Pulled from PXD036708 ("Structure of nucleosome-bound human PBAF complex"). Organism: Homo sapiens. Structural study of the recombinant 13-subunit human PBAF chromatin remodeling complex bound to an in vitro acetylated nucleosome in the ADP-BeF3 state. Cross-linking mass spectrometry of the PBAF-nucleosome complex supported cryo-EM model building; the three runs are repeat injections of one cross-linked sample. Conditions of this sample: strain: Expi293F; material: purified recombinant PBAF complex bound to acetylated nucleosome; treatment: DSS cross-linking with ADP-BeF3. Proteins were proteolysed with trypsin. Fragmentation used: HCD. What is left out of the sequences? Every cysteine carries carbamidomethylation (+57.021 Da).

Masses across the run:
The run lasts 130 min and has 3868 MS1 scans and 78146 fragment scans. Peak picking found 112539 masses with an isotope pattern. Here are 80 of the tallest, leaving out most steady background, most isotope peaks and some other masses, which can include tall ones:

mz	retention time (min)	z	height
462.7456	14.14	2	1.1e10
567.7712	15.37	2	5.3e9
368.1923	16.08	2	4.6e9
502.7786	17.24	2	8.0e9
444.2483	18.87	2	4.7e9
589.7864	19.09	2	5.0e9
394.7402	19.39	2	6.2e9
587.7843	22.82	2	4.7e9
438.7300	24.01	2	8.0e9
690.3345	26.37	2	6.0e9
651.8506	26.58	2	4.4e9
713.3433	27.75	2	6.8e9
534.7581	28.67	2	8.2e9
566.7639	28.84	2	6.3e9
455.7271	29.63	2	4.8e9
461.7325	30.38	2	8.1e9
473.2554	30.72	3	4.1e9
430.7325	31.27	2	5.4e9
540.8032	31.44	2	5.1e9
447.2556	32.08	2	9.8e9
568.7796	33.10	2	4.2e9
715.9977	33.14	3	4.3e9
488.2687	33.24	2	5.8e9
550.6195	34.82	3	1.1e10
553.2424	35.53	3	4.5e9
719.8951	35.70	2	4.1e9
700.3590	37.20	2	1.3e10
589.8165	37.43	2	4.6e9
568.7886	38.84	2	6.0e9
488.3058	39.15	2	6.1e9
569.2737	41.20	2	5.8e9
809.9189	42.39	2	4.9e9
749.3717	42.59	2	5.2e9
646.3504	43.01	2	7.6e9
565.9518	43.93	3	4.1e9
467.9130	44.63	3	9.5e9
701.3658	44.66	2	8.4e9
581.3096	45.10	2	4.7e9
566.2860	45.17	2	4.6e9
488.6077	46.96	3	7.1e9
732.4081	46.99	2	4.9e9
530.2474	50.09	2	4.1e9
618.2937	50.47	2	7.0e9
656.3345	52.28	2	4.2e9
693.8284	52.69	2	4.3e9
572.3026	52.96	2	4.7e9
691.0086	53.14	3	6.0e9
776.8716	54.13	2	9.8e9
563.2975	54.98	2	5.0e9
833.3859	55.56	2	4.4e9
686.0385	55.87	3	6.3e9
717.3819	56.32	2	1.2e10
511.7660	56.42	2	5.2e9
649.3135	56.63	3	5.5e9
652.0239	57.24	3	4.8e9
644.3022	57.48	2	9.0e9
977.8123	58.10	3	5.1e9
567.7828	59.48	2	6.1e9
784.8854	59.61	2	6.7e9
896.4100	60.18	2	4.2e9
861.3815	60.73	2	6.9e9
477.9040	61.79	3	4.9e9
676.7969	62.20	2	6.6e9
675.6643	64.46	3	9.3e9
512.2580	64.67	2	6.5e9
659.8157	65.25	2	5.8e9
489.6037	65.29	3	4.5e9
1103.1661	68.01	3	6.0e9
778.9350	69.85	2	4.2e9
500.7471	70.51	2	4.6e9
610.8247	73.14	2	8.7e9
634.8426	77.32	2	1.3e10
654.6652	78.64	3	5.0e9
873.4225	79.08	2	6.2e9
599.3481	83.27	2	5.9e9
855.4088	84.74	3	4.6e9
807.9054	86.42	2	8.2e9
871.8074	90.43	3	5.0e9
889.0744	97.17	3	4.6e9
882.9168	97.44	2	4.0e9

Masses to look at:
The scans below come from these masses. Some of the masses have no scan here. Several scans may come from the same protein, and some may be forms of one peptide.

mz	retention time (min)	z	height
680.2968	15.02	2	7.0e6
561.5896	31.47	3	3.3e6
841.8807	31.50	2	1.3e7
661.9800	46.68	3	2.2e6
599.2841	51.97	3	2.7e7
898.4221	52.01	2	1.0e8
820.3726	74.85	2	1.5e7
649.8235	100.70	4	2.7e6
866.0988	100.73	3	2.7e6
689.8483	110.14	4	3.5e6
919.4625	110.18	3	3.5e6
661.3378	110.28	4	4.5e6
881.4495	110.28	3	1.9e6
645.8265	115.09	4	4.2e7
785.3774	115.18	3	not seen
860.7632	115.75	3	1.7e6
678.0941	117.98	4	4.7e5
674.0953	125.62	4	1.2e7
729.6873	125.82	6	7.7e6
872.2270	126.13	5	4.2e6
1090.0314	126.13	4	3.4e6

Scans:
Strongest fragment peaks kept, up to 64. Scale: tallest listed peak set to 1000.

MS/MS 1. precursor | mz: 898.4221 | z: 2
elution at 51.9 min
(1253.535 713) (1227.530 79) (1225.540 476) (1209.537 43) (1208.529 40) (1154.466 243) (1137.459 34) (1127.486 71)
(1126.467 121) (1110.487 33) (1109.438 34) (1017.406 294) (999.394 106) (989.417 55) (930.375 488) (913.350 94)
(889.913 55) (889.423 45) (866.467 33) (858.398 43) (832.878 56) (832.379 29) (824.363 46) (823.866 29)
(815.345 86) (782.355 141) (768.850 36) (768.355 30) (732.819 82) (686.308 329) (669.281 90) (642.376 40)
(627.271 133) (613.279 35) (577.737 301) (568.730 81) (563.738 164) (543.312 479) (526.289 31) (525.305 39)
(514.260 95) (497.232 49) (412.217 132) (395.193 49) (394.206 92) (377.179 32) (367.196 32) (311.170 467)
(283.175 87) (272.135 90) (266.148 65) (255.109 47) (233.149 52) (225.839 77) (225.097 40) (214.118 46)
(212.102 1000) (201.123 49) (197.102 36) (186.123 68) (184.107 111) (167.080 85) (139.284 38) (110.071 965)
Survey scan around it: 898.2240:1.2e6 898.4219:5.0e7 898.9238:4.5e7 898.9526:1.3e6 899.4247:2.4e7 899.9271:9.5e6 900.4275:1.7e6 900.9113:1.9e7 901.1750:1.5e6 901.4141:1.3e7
Peak labels: y2 +TL at 233.149, y5 +PNV at 543.312, y6 +V at 642.376, y8 +SH at 866.467, b2 +RD at 272.135, b4 +LE at 514.260, b6 +GD at 686.308, b7 +E at 815.345, b8 +D at 930.375, b9 +S at 1017.406, b10 +H at 1154.466, b10(2+) at 577.737, b11 +V at 1253.535, b11(2+) at 627.271, b13(2+) +PN at 732.819, b14(2+) +V at 782.355, b15(2+) +T at 832.878, y5-H2O at 525.305, y5-NH3 at 526.289, y11-NH3 at 1208.529, b2-NH3 at 255.109, b4-NH3 at 497.232, b6-NH3 at 669.281, b8-NH3 at 913.350, b9-H2O at 999.394, b10-H2O(2+) at 568.730, b15-H2O(2+) at 823.866, b15-NH3(2+) at 824.363, a9 at 989.417, a10 at 1126.467, a11 at 1225.540, prec-H2O(2+) at 889.423, prec-NH3(2+) at 889.913, int(PN-CO) at 184.107, int(NV-CO) at 186.123, int(SH-CO) at 197.102, int(VT) at 201.123, int(PN) at 212.102, int(NV) at 214.118, int(SH) at 225.097, int(VPN) at 311.170, int(PNVT) at 412.217, immonium H at 110.071, y11-NH3 iso1 at 1209.537
Peptide: RDLEGDEDSHVPNVTL
Confidence in the match: 99%

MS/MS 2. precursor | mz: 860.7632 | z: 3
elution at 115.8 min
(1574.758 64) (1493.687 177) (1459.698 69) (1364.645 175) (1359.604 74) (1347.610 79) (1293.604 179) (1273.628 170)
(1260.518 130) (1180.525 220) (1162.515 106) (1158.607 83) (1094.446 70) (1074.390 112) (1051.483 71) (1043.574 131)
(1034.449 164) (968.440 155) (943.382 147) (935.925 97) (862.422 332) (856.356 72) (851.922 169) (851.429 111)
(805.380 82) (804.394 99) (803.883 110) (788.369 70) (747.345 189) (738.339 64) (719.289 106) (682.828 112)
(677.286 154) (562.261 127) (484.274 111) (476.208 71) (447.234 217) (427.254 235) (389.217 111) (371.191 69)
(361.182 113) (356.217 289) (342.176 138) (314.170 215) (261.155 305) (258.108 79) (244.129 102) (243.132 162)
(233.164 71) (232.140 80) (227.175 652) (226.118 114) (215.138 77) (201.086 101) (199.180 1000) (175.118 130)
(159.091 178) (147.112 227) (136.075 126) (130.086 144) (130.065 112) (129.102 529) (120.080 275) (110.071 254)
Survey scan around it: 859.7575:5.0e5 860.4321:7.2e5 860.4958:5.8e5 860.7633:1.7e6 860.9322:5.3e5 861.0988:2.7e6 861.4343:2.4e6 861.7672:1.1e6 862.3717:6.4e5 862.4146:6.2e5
Peak labels: y1 +R at 175.118, y2 +G at 232.140, y3 +E at 361.182, y4 +D at 476.208, y6 +QD at 719.289, y7 +H at 856.356, y8 +S at 943.382, y11 +SVM at 1260.518, y16(2+) at 935.925, b2 +LI at 227.175, b4 +QE at 484.274, a2 at 199.180, int(ELI) at 356.217, int(IQE) at 371.191, immonium H at 110.071, immonium F at 120.080
Peptide: LIQELIHNLFVSVMSHQDDEGR
Confidence in the match: 98%

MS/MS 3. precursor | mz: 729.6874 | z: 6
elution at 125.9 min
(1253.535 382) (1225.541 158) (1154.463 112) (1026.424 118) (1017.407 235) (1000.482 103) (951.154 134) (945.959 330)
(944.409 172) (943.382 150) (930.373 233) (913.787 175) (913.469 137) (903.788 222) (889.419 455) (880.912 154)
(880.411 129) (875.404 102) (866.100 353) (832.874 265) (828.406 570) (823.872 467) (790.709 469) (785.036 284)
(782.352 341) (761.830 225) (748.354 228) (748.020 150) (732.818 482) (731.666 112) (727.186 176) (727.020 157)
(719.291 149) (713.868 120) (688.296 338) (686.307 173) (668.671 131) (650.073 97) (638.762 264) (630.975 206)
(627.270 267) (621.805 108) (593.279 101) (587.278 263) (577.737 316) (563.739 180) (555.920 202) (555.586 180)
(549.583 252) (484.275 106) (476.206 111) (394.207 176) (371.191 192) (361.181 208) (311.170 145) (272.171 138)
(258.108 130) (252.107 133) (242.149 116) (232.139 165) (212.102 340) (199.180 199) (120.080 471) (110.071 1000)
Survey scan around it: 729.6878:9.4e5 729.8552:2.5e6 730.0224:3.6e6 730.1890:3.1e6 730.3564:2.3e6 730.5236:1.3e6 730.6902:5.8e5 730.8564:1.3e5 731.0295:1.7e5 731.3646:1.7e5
Against scan 2, this peptide measures about 1792.81 Da heavier. Shared peaks include scan 2's y2, y3, y4, y6 and y8.
Peak labels: y2 +GR at 232.139, y3 +E at 361.181, y4 +D at 476.206, y6 +QD at 719.291, y8 +SH at 943.382, y11(2+) +SVM[Oxidation] at 638.762, y12(2+) +V at 688.296, y13(2+) +F at 761.830, y19(3+) at 748.020, y20(3+) +Q at 790.709, y21(3+) +I at 828.406, y22(3+) +L at 866.100, y23(3+) +L at 903.788, b6 at 686.307, b8 +ED at 930.373, b9 +S at 1017.407, b10 +H at 1154.463, b10(2+) at 577.737, b11 +V at 1253.535, b11(2+) at 627.270, b13(2+) +PN at 732.818, b14(2+) +V at 782.352, b15(2+) +T at 832.874, b15(3+) at 555.586, b16(2+) +L at 889.419, b16(3+) at 593.279, b17(2+) +L at 945.959, b17(3+) at 630.975, b18(3+) +I at 668.671, b25(3+) at 951.154, y9-CH4SO at 1026.424, b15-H2O(2+) at 823.872, b16-H2O(2+) at 880.411, b16-NH3(2+) at 880.912, a11 at 1225.541, int(PN) at 212.102, int(IQ) at 242.149, int(HN) at 252.107, int(QE) at 258.108, int(VPN) at 311.170, int(IQE) at 371.191, int(LIQE) at 484.275, immonium H at 110.071, immonium F at 120.080, b15(3+) iso1 at 555.920, y19(3+) iso1 at 748.354
Peptide: RDLEGDEDSHVPNVTLLIQELIHNLFVSVM[Oxidation]SHQDDEGR
Confidence in the match: 99%

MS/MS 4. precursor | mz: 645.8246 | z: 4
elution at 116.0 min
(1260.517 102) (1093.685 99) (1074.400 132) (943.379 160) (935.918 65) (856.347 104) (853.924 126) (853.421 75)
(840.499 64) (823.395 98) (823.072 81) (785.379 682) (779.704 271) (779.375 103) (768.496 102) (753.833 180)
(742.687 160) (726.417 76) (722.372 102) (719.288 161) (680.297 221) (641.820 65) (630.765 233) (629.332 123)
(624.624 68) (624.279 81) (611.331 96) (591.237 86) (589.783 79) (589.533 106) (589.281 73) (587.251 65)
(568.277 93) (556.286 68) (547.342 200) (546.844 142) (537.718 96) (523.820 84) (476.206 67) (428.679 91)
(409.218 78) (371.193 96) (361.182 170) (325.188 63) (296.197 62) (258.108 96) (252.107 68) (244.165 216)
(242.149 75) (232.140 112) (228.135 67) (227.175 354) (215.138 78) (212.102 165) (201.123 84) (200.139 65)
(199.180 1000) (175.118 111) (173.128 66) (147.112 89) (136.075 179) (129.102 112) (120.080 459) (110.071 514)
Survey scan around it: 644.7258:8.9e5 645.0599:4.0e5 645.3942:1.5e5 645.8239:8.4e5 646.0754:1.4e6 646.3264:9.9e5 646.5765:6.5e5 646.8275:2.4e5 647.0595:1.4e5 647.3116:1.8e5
Same neutral mass as scan 2, at another charge and at about the same time. Recurring here: that scan's y2, y3, y4, y6, y7, y8, y11 and y16(2+).
Peak labels: y1 +R at 175.118, y2 +G at 232.140, y3 +E at 361.182, y4 +D at 476.206, y5 +D at 591.237, y6 +Q at 719.288, y7 +H at 856.347, y7(2+) at 428.679, y8 +S at 943.379, y9(2+) +M at 537.718, y10(2+) +V at 587.251, y11 +S at 1260.517, y11(2+) at 630.765, y12(2+) +V at 680.297, y13(2+) +F at 753.833, y16(2+) +HNL at 935.918, y16(3+) at 624.279, y19(3+) +ELI at 742.687, y20(3+) +Q at 785.379, y20(4+) at 589.281, y21(3+) +I at 823.072, b2 +LI at 227.175, a2 at 199.180, int(NL-CO) at 200.139, int(NL) at 228.135, int(IQ) at 242.149, int(HN) at 252.107, int(QE) at 258.108, int(IQE) at 371.193, immonium H at 110.071, immonium F at 120.080, y20(4+) iso1 at 589.533, y20(4+) iso2 at 589.783
Peptide: LIQELIHNLFVSVMSHQDDEGR
Confidence in the match: 99%

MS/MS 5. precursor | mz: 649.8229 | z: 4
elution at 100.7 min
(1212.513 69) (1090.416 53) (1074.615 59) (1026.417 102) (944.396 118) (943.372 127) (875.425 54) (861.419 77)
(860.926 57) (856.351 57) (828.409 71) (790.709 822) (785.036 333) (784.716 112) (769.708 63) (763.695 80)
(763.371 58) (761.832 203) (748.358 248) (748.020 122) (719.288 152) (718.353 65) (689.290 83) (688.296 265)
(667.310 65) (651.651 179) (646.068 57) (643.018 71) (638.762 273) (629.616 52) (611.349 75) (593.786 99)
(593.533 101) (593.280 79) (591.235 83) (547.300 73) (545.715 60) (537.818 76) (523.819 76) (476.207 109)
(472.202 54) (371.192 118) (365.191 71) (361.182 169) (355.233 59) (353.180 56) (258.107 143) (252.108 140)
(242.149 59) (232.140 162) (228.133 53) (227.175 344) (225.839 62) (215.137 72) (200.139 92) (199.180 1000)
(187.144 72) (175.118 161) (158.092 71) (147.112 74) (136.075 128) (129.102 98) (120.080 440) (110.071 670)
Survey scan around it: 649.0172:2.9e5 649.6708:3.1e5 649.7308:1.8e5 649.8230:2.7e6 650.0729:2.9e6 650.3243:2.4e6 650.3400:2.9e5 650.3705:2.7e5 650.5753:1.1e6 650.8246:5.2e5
Relative to scan 4, this peptide measures about 15.99 Da heavier. Shared peaks include that scan's y1, y2, y3, y4, y5, y6, y7 and y8. Moved by the same mass, divided by the ion's charge: that scan's y9(2+) to 545.715, y11(2+) to 638.762, y12(2+) to 688.296, y13(2+) to 761.832, y16(3+) to 629.616.
Peak labels: y1 +R at 175.118, y2 +G at 232.140, y3 +E at 361.182, y4 +D at 476.207, y5 +D at 591.235, y6 +Q at 719.288, y7 +H at 856.351, y8 +S at 943.372, y9 +M[Oxidation] at 1090.416, y9(2+) at 545.715, y11(2+) +SV at 638.762, y12(2+) +V at 688.296, y13(2+) +F at 761.832, y16(3+) +HNL at 629.616, y17(3+) +I at 667.310, y19(3+) +EL at 748.020, y20(3+) +Q at 790.709, y20(4+) at 593.280, y21(3+) +I at 828.409, b2 +LI at 227.175, b3 +Q at 355.233, b9 at 1074.615, b9(2+) at 537.818, b10(2+) +F at 611.349, y1-NH3 at 158.092, y9-CH4SO at 1026.417, y11-CH4SO at 1212.513, a2 at 199.180, int(NL-CO) at 200.139, int(NL) at 228.133, int(IQ) at 242.149, int(HN) at 252.108, int(QE) at 258.107, int(IQE-H2O) at 353.180, int(IHN) at 365.191, int(IQE) at 371.192, immonium H at 110.071, immonium F at 120.080, y20(4+) iso1 at 593.533, y20(4+) iso2 at 593.786, y19(3+) iso1 at 748.358
Peptide: LIQELIHNLFVSVM[Oxidation]SHQDDEGR
Confidence in the match: 99%

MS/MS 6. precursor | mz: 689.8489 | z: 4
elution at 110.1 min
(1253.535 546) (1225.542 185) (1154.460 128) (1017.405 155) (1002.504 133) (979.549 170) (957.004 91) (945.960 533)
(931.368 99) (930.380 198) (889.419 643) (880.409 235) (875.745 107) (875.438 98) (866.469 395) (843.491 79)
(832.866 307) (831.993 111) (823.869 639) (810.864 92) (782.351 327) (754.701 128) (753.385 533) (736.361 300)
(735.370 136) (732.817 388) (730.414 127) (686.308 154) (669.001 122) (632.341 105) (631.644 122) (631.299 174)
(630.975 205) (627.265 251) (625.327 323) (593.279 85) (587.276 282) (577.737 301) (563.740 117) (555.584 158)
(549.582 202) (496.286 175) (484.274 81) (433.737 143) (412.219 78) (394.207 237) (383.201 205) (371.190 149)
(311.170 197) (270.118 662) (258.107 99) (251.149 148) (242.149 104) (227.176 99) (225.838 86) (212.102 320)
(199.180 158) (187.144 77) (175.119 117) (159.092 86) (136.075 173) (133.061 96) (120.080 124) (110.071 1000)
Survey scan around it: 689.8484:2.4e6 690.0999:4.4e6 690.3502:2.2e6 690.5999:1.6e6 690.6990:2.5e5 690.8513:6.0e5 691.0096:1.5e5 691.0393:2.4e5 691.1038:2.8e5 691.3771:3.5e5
Compared with scan 1, this peptide measures about 960.54 Da heavier. Recurring here: that scan's b9, b10, b10(2+), b11, b11(2+), b13(2+), b14(2+) and b15(2+).
Peak labels: y1 +N at 133.061, y2 +H at 270.118, y3 +I at 383.201, y4 +L at 496.286, y5 +E at 625.327, y6 +Q at 753.385, y7 +I at 866.469, y7(2+) at 433.737, y8 +L at 979.549, b6 at 686.308, b8 +ED at 930.380, b9 +S at 1017.405, b10 +H at 1154.460, b10(2+) at 577.737, b11 +V at 1253.535, b11(2+) at 627.265, b13(2+) +PN at 732.817, b14(2+) +V at 782.351, b15(2+) +T at 832.866, b15(3+) at 555.584, b16(2+) +L at 889.419, b16(3+) at 593.279, b17(2+) +L at 945.960, b17(3+) at 630.975, b18(2+) +I at 1002.504, b23(3+) at 875.438, y6-H2O at 735.370, y6-NH3 at 736.361, b15-H2O(2+) at 823.869, b16-H2O(2+) at 880.409, a11 at 1225.542, int(LL-CO) at 199.180, int(PN) at 212.102, int(LL) at 227.176, int(IQ) at 242.149, int(IH) at 251.149, int(QE) at 258.107, int(VPN) at 311.170, int(IQE) at 371.190, int(PNVT) at 412.219, int(LIQE) at 484.274, immonium H at 110.071
Peptide: RDLEGDEDSHVPNVTLLIQELIHN
Confidence in the match: 99%

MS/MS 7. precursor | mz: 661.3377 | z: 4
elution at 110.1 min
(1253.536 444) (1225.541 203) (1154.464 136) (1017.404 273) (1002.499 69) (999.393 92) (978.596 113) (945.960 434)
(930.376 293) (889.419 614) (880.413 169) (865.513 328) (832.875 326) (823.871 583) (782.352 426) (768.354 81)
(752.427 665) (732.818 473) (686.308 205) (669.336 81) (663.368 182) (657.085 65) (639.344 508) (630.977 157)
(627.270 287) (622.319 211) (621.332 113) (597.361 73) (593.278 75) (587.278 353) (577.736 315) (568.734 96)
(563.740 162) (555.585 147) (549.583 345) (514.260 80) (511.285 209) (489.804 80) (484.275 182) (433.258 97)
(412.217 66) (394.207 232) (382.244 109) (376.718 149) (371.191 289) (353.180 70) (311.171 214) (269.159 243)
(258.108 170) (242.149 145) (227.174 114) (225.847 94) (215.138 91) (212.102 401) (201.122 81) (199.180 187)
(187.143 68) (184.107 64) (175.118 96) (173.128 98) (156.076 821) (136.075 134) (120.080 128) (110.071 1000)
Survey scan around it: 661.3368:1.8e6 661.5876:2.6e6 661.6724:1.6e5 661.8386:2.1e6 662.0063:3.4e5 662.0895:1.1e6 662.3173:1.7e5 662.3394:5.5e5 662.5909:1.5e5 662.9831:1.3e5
Compared with scan 6, this peptide measures about 114.04 Da lighter. Shared peaks include scan 6's b14(2+), b15(2+), b15(3+), b16(2+), b16(3+), b17(2+), b17(3+) and b18(2+). Moved by the same mass: scan 6's y2 to 156.076 (y1 here), y3 to 269.159 (y2 here), y4 to 382.244 (y3 here), y5 to 511.285 (y4 here), y6 to 639.344 (y5 here).
Peak labels: y1 +H at 156.076, y2 +I at 269.159, y3 +L at 382.244, y4 +E at 511.285, y5 +Q at 639.344, y6 +I at 752.427, y6(2+) at 376.718, y7 +L at 865.513, y7(2+) at 433.258, y8 +L at 978.596, y8(2+) at 489.804, b4 at 514.260, b6 +GD at 686.308, b8 +ED at 930.376, b9 +S at 1017.404, b10 +H at 1154.464, b10(2+) at 577.736, b11 +V at 1253.536, b11(2+) at 627.270, b13(2+) +PN at 732.818, b14(2+) +V at 782.352, b15(2+) +T at 832.875, b15(3+) at 555.585, b16(2+) +L at 889.419, b16(3+) at 593.278, b17(2+) +L at 945.960, b17(3+) at 630.977, b18(2+) +I at 1002.499, y5-H2O at 621.332, y5-NH3 at 622.319, y5-H2O(2+) at 311.171, b3-H2O(2+) at 184.107, b9-H2O at 999.393, b10-H2O(2+) at 568.734, b15-H2O(2+) at 823.871, b16-H2O(2+) at 880.413, a11 at 1225.541, prec-NH3(4+) at 657.085, int(VT-CO) at 173.128, int(TL-CO) at 187.143, int(LL-CO) at 199.180, int(VT) at 201.122, int(PN) at 212.102, int(TL) at 215.138, int(LL) at 227.174, int(IQ) at 242.149, int(QE) at 258.108, int(IQE-H2O) at 353.180, int(IQE) at 371.191, int(PNVT) at 412.217, int(LIQE) at 484.275, immonium H at 110.071
Peptide: RDLEGDEDSHVPNVTLLIQELIH
Confidence in the match: 99%

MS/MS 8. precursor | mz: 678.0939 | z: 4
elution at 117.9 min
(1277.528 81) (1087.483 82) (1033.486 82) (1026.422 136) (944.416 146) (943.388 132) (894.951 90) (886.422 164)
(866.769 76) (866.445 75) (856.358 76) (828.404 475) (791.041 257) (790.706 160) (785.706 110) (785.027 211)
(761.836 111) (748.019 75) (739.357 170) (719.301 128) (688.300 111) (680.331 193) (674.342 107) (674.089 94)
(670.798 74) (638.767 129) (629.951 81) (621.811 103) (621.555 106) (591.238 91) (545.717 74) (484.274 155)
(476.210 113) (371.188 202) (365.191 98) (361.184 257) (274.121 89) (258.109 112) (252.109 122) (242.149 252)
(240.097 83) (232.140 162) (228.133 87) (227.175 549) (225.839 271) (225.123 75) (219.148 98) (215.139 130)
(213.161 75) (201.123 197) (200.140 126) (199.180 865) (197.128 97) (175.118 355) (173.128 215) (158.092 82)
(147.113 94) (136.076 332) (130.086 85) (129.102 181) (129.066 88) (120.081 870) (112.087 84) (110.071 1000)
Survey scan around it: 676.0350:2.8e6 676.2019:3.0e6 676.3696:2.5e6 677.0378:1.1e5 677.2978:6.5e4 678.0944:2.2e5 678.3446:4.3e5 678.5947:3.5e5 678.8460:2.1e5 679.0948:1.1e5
Against scan 5, the neutral mass is about 113.08 Da heavier. Recurring here: scan 5's y8, y9(2+), y11(2+), y12(2+), y13(2+), y19(3+), y20(3+) and y21(3+). Moved by the same mass, divided by the ion's charge: that scan's y20(4+) to 621.555 (y21(4+) here).
Peak labels: y1 +R at 175.118, y2 +G at 232.140, y3 +E at 361.184, y4 +D at 476.210, y5 +D at 591.238, y6 +Q at 719.301, y7 +H at 856.358, y8 +S at 943.388, y9(2+) +M[Oxidation] at 545.717, y11(2+) +SV at 638.767, y12(2+) +V at 688.300, y13(2+) +F at 761.836, y19(3+) at 748.019, y20(3+) +Q at 790.706, y21(3+) +I at 828.404, y21(4+) at 621.555, b2 +LL at 227.175, y1-NH3 at 158.092, y9-CH4SO at 1026.422, a2 at 199.180, int(NL-CO) at 200.140, int(NL) at 228.133, int(QE-H2O) at 240.097, int(IQ) at 242.149, int(HN) at 252.109, int(QE) at 258.109, int(IHN) at 365.191, int(LIQE) at 484.274, immonium H at 110.071, immonium R-NH3 at 112.087, immonium F at 120.081, y21(4+) iso1 at 621.811, y20(3+) iso1 at 791.041
Peptide: LLIQELIHNLFVSVM[Oxidation]SHQDDEGR
Confidence in the match: 99%

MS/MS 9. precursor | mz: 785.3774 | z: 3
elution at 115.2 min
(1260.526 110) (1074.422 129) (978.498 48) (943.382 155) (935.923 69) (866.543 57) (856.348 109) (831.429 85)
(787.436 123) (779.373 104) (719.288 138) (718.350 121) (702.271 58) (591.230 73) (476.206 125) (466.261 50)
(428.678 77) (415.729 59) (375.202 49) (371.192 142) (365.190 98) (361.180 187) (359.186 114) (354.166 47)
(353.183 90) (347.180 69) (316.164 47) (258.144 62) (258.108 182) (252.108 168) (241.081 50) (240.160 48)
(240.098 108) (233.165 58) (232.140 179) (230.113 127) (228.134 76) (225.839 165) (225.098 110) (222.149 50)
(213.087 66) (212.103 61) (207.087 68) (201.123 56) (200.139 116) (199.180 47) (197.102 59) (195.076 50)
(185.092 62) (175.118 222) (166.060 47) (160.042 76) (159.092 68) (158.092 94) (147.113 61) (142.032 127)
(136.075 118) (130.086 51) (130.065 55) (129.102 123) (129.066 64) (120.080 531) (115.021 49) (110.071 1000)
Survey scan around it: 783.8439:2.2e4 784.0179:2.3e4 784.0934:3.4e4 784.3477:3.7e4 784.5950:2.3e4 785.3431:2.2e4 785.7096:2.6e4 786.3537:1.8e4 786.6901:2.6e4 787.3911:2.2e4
Relative to scan 2, this peptide measures about 226.16 Da lighter. Recurring here: that scan's y2, y3, y4, y6, y7, y8, y11 and y16(2+).
Peak labels: y1 +R at 175.118, y2 +G at 232.140, y3 +E at 361.180, y4 +D at 476.206, y5 +D at 591.230, y6 +Q at 719.288, y7 +H at 856.348, y7(2+) at 428.678, y8 +S at 943.382, y9 +M at 1074.422, y11 +SV at 1260.526, y16(2+) at 935.923, b2 +QE at 258.108, b3 +L at 371.192, y1-NH3 at 158.092, y6-NH3 at 702.271, b2-H2O at 240.098, b2-NH3 at 241.081, b3-H2O at 353.183, b3-NH3 at 354.166, b4-H2O at 466.261, b6-NH3 at 718.350, b6-H2O(2+) at 359.186, b7-NH3 at 831.429, b7-H2O(2+) at 415.729, b8-NH3 at 978.498, a2 at 230.113, prec-H2O(3+) at 779.373, int(SH-CO) at 197.102, int(NL-CO) at 200.139, int(SH-H2O) at 207.087, int(SH) at 225.098, int(NL) at 228.134, int(HN) at 252.108, int(IHN) at 365.190, int(NLF) at 375.202, immonium H at 110.071, immonium F at 120.080
Peptide: QELIHNLFVSVMSHQDDEGR
Confidence in the match: 99%

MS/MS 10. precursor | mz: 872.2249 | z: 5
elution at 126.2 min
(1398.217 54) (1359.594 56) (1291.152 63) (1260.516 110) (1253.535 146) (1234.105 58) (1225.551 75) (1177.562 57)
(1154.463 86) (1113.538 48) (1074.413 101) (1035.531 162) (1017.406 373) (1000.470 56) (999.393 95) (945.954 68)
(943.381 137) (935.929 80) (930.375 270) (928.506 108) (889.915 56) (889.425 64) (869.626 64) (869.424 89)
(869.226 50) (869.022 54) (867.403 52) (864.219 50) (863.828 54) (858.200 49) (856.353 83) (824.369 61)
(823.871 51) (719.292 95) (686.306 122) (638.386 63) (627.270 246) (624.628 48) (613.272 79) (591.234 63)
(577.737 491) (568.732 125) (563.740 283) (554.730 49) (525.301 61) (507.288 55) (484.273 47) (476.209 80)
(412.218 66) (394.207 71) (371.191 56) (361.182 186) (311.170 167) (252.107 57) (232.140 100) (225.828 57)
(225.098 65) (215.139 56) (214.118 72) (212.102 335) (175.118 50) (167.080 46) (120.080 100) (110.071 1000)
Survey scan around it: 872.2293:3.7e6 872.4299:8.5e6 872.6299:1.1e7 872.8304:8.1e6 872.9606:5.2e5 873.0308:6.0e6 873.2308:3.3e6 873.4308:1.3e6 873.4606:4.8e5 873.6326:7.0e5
Relative to scan 3, the neutral mass is about 15.99 Da lighter. Recurring here: that scan's b11(2+), b16(2+), b17(2+), y2, y3, y4, y6 and y8.
Peak labels: y1 +R at 175.118, y2 +G at 232.140, y3 +E at 361.182, y4 +D at 476.209, y5 +D at 591.234, y6 +Q at 719.292, y7 +H at 856.353, y8 +S at 943.381, y9 +M at 1074.413, y11 +SV at 1260.516, y12 +V at 1359.594, y15(2+) +NLF at 867.403, y16(2+) +H at 935.929, y19(2+) +ELI at 1113.538, y20(2+) +Q at 1177.562, y21(2+) +I at 1234.105, y27(3+) at 1035.531, b6 at 686.306, b8 +ED at 930.375, b9 +S at 1017.406, b10 +H at 1154.463, b10(2+) at 577.737, b11 +V at 1253.535, b11(2+) at 627.270, b16(2+) at 889.425, b17(2+) +L at 945.954, b9-H2O at 999.393, b10-H2O(2+) at 568.732, b15-H2O(2+) at 823.871, b15-NH3(2+) at 824.369, int(PN) at 212.102, int(NV) at 214.118, int(TL) at 215.139, int(SH) at 225.098, int(HN) at 252.107, int(VPN) at 311.170, int(IQE) at 371.191, int(PNVT) at 412.218, int(LIQE) at 484.273, int(PNVTL) at 525.301, int(PNVTLL) at 638.386, immonium H at 110.071, immonium F at 120.080
Peptide: RDLEGDEDSHVPNVTLLIQELIHNLFVSVMSHQDDEGR
Confidence in the match: 99%

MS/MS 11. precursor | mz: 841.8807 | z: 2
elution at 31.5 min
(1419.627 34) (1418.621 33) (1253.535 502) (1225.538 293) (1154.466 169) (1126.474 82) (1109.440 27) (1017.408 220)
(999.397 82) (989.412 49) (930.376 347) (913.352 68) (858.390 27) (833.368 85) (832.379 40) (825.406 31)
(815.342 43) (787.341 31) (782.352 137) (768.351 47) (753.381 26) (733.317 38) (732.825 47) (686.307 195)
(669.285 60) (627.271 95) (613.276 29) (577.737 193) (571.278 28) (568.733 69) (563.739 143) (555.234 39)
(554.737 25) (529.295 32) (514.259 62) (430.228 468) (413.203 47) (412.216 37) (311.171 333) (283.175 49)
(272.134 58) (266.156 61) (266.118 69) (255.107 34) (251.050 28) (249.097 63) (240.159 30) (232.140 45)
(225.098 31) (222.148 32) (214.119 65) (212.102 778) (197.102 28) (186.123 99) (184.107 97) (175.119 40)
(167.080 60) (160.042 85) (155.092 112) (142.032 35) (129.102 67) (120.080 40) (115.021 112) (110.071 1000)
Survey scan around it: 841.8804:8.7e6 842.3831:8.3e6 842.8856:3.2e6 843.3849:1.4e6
Compared with scan 1, this peptide measures about 113.08 Da lighter. Recurring here: scan 1's b8, b9, b10, b10(2+), b11, b11(2+), b13(2+) and b14(2+). Shifted by that mass: scan 1's y5 to 430.228 (y4 here), y6 to 529.295 (y5 here), y8 to 753.381 (y7 here).
Peak labels: y4 at 430.228, y5 +V at 529.295, y7 +SH at 753.381, b2 +RD at 272.134, b4 +LE at 514.259, b5 +G at 571.278, b6 +D at 686.307, b7 +E at 815.342, b8 +D at 930.376, b9 +S at 1017.408, b10 +H at 1154.466, b10(2+) at 577.737, b11 +V at 1253.535, b11(2+) at 627.271, b13(2+) +PN at 732.825, b14(2+) +V at 782.352, y4-H2O at 412.216, y4-NH3 at 413.203, b2-NH3 at 255.107, b6-NH3 at 669.285, b8-NH3 at 913.352, b9-H2O at 999.397, b10-H2O(2+) at 568.733, a9 at 989.412, a10 at 1126.474, a11 at 1225.538, prec-NH3(2+) at 833.368, int(PN-CO) at 184.107, int(NV-CO) at 186.123, int(SH-CO) at 197.102, int(PN) at 212.102, int(NV) at 214.119, int(SH) at 225.098, int(VPN) at 311.171, immonium H at 110.071
Peptide: RDLEGDEDSHVPNVT
Confidence in the match: 99%

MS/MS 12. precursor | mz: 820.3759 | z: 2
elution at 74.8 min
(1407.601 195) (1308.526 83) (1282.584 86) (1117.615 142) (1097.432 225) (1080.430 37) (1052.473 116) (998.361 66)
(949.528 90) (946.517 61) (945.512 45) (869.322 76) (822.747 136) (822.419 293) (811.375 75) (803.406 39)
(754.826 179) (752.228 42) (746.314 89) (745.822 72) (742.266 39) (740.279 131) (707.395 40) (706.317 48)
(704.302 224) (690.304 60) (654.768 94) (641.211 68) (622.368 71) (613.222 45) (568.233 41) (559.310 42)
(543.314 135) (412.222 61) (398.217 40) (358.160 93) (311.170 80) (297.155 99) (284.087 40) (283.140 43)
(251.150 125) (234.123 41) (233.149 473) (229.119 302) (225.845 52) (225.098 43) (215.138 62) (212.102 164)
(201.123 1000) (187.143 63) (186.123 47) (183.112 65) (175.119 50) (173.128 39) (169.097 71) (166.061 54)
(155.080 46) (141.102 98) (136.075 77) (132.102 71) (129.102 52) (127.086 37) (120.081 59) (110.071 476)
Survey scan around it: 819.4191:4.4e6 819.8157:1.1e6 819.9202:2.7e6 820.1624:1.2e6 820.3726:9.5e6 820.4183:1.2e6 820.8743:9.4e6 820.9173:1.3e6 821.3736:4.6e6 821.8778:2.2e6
Against scan 1, the neutral mass is about 156.09 Da lighter. The peaks in common include that scan's y2 and y5. Shifted by that mass, divided by the ion's charge: that scan's b4 to 358.160 (b3 here), b10 to 998.361 (b9 here), b11 to 1097.432 (b10 here), b13(2+) to 654.768 (b12(2+) here), b14(2+) to 704.302 (b13(2+) here).
Peak labels: y1 +L at 132.102, y2 +T at 233.149, y5 +PNV at 543.314, y12 at 1282.584, y13(2+) +E at 706.317, b2 +DL at 229.119, b3 +E at 358.160, b9 at 998.361, b10 +V at 1097.432, b12 +PN at 1308.526, b12(2+) at 654.768, b13 +V at 1407.601, b13(2+) at 704.302, b14(2+) +T at 754.826, y2-H2O at 215.138, b14-H2O(2+) at 745.822, b14-NH3(2+) at 746.314, a2 at 201.123, prec-H2O(2+) at 811.375, int(PN) at 212.102, int(SH) at 225.098, int(VPN) at 311.170, immonium H at 110.071
Peptide: DLEGDEDSHVPNVTL
Confidence in the match: 99%

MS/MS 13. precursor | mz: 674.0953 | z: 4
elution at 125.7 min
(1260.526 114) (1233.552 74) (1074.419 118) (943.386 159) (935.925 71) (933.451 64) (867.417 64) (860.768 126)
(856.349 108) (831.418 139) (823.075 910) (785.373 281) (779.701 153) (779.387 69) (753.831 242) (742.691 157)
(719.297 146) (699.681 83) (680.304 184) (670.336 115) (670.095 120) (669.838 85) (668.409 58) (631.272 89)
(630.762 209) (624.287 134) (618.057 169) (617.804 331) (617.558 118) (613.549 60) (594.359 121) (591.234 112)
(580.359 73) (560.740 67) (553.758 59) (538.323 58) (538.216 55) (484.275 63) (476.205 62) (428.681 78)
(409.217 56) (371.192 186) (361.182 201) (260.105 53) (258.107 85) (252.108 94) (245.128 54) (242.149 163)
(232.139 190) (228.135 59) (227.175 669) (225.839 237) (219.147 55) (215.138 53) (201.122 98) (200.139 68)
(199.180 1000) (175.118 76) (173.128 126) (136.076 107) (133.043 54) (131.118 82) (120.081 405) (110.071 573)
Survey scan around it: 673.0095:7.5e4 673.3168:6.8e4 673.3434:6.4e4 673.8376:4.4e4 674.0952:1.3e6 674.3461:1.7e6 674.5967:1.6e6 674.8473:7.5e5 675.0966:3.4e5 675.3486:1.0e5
Compared with scan 8, the neutral mass is about 15.99 Da lighter. The peaks in common include scan 8's y1, y2, y3, y4, y5, y6, y7 and y8. Shifted by that mass, divided by the ion's charge: scan 8's y11(2+) to 630.762, y12(2+) to 680.304, y13(2+) to 753.831, y19(3+) to 742.691, y20(3+) to 785.373.
Peak labels: y1 +R at 175.118, y2 +G at 232.139, y3 +E at 361.182, y4 +D at 476.205, y5 +D at 591.234, y6 +Q at 719.297, y7 +H at 856.349, y7(2+) at 428.681, y8 +S at 943.386, y9 +M at 1074.419, y11 +SV at 1260.526, y11(2+) at 630.762, y12(2+) +V at 680.304, y13(2+) +F at 753.831, y16(2+) +HNL at 935.925, y16(3+) at 624.287, y18(3+) +LI at 699.681, y19(3+) +E at 742.691, y20(3+) +Q at 785.373, y21(3+) +I at 823.075, y21(4+) at 617.558, y22(3+) +L at 860.768, b2 +LL at 227.175, b10(2+) at 594.359, a2 at 199.180, prec-NH3(4+) at 669.838, int(NL-CO) at 200.139, int(NL) at 228.135, int(IQ) at 242.149, int(HN) at 252.108, int(QE) at 258.107, int(IQE) at 371.192, int(LIQE) at 484.275, immonium H at 110.071, immonium F at 120.081, y21(4+) iso1 at 617.804, y21(4+) iso2 at 618.057, prec-NH3(4+) iso1 at 670.095
Peptide: LLIQELIHNLFVSVMSHQDDEGR
Confidence in the match: 99%

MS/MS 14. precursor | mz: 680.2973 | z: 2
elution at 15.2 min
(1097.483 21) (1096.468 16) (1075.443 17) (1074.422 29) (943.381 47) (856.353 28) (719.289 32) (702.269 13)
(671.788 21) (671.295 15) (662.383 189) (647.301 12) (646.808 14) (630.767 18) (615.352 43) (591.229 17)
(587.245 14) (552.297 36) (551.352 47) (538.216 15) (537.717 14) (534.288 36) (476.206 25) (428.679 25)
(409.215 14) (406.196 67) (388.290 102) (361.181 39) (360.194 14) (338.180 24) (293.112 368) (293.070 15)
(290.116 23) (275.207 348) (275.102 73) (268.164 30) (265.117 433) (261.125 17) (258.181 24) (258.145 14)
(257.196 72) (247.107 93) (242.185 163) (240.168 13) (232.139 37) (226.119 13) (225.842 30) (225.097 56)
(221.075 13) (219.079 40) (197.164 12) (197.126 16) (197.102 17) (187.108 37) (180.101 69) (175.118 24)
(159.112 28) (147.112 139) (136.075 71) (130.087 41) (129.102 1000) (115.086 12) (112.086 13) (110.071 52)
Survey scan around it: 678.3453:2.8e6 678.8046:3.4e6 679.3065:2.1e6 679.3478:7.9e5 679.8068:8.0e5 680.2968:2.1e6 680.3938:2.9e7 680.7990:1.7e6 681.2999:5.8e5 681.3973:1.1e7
Against scan 9, this peptide measures about 994.53 Da lighter. Shared peaks include scan 9's y3, y4, y5, y6, y7, y7(2+), y8 and y9.
Peak labels: y1 +R at 175.118, y2 +G at 232.139, y3 +E at 361.181, y4 +D at 476.206, y5 +D at 591.229, y6 +Q at 719.289, y7 +H at 856.353, y7(2+) at 428.679, y8 +S at 943.381, y9 +M at 1074.422, y9(2+) at 537.717, y10(2+) +V at 587.245, y11(2+) +S at 630.767, b2 +VS at 187.108, y6-NH3 at 702.269, b3-H2O at 268.164, a2 at 159.112, a3 at 258.181, prec-H2O(2+) at 671.295, prec-NH3(2+) at 671.788, immonium H at 110.071, immonium R-NH3 at 112.086, y9(2+) iso1 at 538.216
Peptide: VSVMSHQDDEGR
Confidence in the match: 90%

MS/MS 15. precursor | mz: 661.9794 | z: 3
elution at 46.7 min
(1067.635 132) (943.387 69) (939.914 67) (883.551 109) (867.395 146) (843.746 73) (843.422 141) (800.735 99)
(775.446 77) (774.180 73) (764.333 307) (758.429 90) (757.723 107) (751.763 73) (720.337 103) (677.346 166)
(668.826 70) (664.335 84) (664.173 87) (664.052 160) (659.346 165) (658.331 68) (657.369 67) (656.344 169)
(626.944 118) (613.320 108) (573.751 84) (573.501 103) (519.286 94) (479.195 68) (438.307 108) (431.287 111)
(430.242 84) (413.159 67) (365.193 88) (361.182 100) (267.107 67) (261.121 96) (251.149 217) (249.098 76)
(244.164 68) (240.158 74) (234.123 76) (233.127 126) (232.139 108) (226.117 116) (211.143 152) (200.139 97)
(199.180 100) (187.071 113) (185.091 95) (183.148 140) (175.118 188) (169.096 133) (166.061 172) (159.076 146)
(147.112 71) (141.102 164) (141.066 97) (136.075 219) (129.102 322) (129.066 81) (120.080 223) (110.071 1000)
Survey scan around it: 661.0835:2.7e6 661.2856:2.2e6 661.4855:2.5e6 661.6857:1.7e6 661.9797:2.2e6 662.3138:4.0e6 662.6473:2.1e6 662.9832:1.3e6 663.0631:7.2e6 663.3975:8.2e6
Compared with scan 9, the neutral mass is about 370.19 Da lighter. Recurring here: scan 9's y1, y2, y3 and y8.
Peak labels: y1 +R at 175.118, y2 +G at 232.139, y3 +E at 361.182, y8 at 943.387, y15(2+) at 867.395, b2 +IH at 251.149, b3 +N at 365.193, immonium H at 110.071, immonium F at 120.080
Peptide: IHNLFVSVMSHQDDEGR
Confidence in the match: 80%
Also possible: anything else (confidence 20%)

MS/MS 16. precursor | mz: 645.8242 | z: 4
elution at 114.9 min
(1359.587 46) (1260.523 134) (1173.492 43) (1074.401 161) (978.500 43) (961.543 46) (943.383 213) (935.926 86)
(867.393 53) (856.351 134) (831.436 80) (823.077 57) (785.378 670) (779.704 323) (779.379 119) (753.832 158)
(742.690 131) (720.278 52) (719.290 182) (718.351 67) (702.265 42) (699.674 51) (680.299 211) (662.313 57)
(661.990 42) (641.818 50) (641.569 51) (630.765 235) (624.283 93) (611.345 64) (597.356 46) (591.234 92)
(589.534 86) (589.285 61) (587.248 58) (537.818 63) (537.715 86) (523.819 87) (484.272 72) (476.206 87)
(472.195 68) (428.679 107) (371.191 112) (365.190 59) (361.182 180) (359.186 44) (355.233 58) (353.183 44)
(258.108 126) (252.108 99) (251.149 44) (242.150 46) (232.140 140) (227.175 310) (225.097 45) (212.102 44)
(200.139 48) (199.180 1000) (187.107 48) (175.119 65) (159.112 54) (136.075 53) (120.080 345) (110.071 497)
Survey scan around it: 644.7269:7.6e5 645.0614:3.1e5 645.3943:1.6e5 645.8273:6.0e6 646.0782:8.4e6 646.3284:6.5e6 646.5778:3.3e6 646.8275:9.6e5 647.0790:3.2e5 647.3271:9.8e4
The same neutral mass as scan 2, in a different charge state. Shared peaks include that scan's y2, y3, y4, y6, y7, y8, y11 and y16(2+).
Peak labels: y1 +R at 175.119, y2 +G at 232.140, y3 +E at 361.182, y4 +D at 476.206, y5 +D at 591.234, y6 +Q at 719.290, y7 +H at 856.351, y7(2+) at 428.679, y8 +S at 943.383, y8(2+) at 472.195, y9(2+) +M at 537.715, y10 +V at 1173.492, y10(2+) at 587.248, y11 +S at 1260.523, y11(2+) at 630.765, y12 +V at 1359.587, y12(2+) at 680.299, y13(2+) +F at 753.832, y15(2+) +NL at 867.393, y16(2+) +H at 935.926, y16(3+) at 624.283, y18(3+) +LI at 699.674, y19(3+) +E at 742.690, y20(3+) +Q at 785.378, y20(4+) at 589.285, y21(3+) +I at 823.077, b2 +LI at 227.175, b3 +Q at 355.233, b4 +E at 484.272, b5 +L at 597.356, b8 +IHN at 961.543, b9(2+) +L at 537.818, b10(2+) +F at 611.345, y6-NH3 at 702.265, a2 at 199.180, prec-NH3(4+) at 641.569, int(VS-CO) at 159.112, int(VS) at 187.107, int(SH) at 225.097, int(IQ) at 242.150, int(IH) at 251.149, int(HN) at 252.108, int(QE) at 258.108, int(IQE-H2O) at 353.183, int(IHN) at 365.190, int(IQE) at 371.191, immonium H at 110.071, immonium F at 120.080, y20(4+) iso1 at 589.534, prec-NH3(4+) iso1 at 641.818
Peptide: LIQELIHNLFVSVMSHQDDEGR
Confidence in the match: 99%

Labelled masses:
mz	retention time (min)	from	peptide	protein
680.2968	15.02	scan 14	VSVMSHQDDEGR	PBRM1
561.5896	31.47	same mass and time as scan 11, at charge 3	RDLEGDEDSHVPNVT	PBRM1
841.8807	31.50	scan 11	RDLEGDEDSHVPNVT	PBRM1
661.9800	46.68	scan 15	IHNLFVSVMSHQDDEGR (uncertain)	PBRM1, if the peptide is right
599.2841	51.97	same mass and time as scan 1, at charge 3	RDLEGDEDSHVPNVTL	PBRM1
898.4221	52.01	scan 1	RDLEGDEDSHVPNVTL	PBRM1
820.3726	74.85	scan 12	DLEGDEDSHVPNVTL	PBRM1
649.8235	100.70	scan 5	LIQELIHNLFVSVM[Oxidation]SHQDDEGR	PBRM1
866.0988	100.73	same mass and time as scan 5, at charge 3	LIQELIHNLFVSVM[Oxidation]SHQDDEGR	PBRM1
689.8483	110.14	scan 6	RDLEGDEDSHVPNVTLLIQELIHN	PBRM1
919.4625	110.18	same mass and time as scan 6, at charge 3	RDLEGDEDSHVPNVTLLIQELIHN	PBRM1
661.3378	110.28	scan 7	RDLEGDEDSHVPNVTLLIQELIH	PBRM1
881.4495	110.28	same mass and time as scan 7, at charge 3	RDLEGDEDSHVPNVTLLIQELIH	PBRM1
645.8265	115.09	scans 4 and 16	LIQELIHNLFVSVMSHQDDEGR	PBRM1
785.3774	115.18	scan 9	QELIHNLFVSVMSHQDDEGR	PBRM1
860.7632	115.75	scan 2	LIQELIHNLFVSVMSHQDDEGR	PBRM1
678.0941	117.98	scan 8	LLIQELIHNLFVSVM[Oxidation]SHQDDEGR	PBRM1
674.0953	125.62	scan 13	LLIQELIHNLFVSVMSHQDDEGR	PBRM1
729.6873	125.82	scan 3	RDLEGDEDSHVPNVTLLIQELIHNLFVSVM[Oxidation]SHQDDEGR	PBRM1
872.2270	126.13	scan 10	RDLEGDEDSHVPNVTLLIQELIHNLFVSVMSHQDDEGR	PBRM1
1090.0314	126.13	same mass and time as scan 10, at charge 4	RDLEGDEDSHVPNVTLLIQELIHNLFVSVMSHQDDEGR	PBRM1

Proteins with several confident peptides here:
- Scans 1, 2, 3, 4, 5, 6, 7, 8, 9, 10, 11, 12, 13, 14 and 16: 10 peptides of Protein polybromo-1 (PBRM1, Q86U86). These scans cover residues 761-798 of its 1689 residues. Scan 15 may belong here too.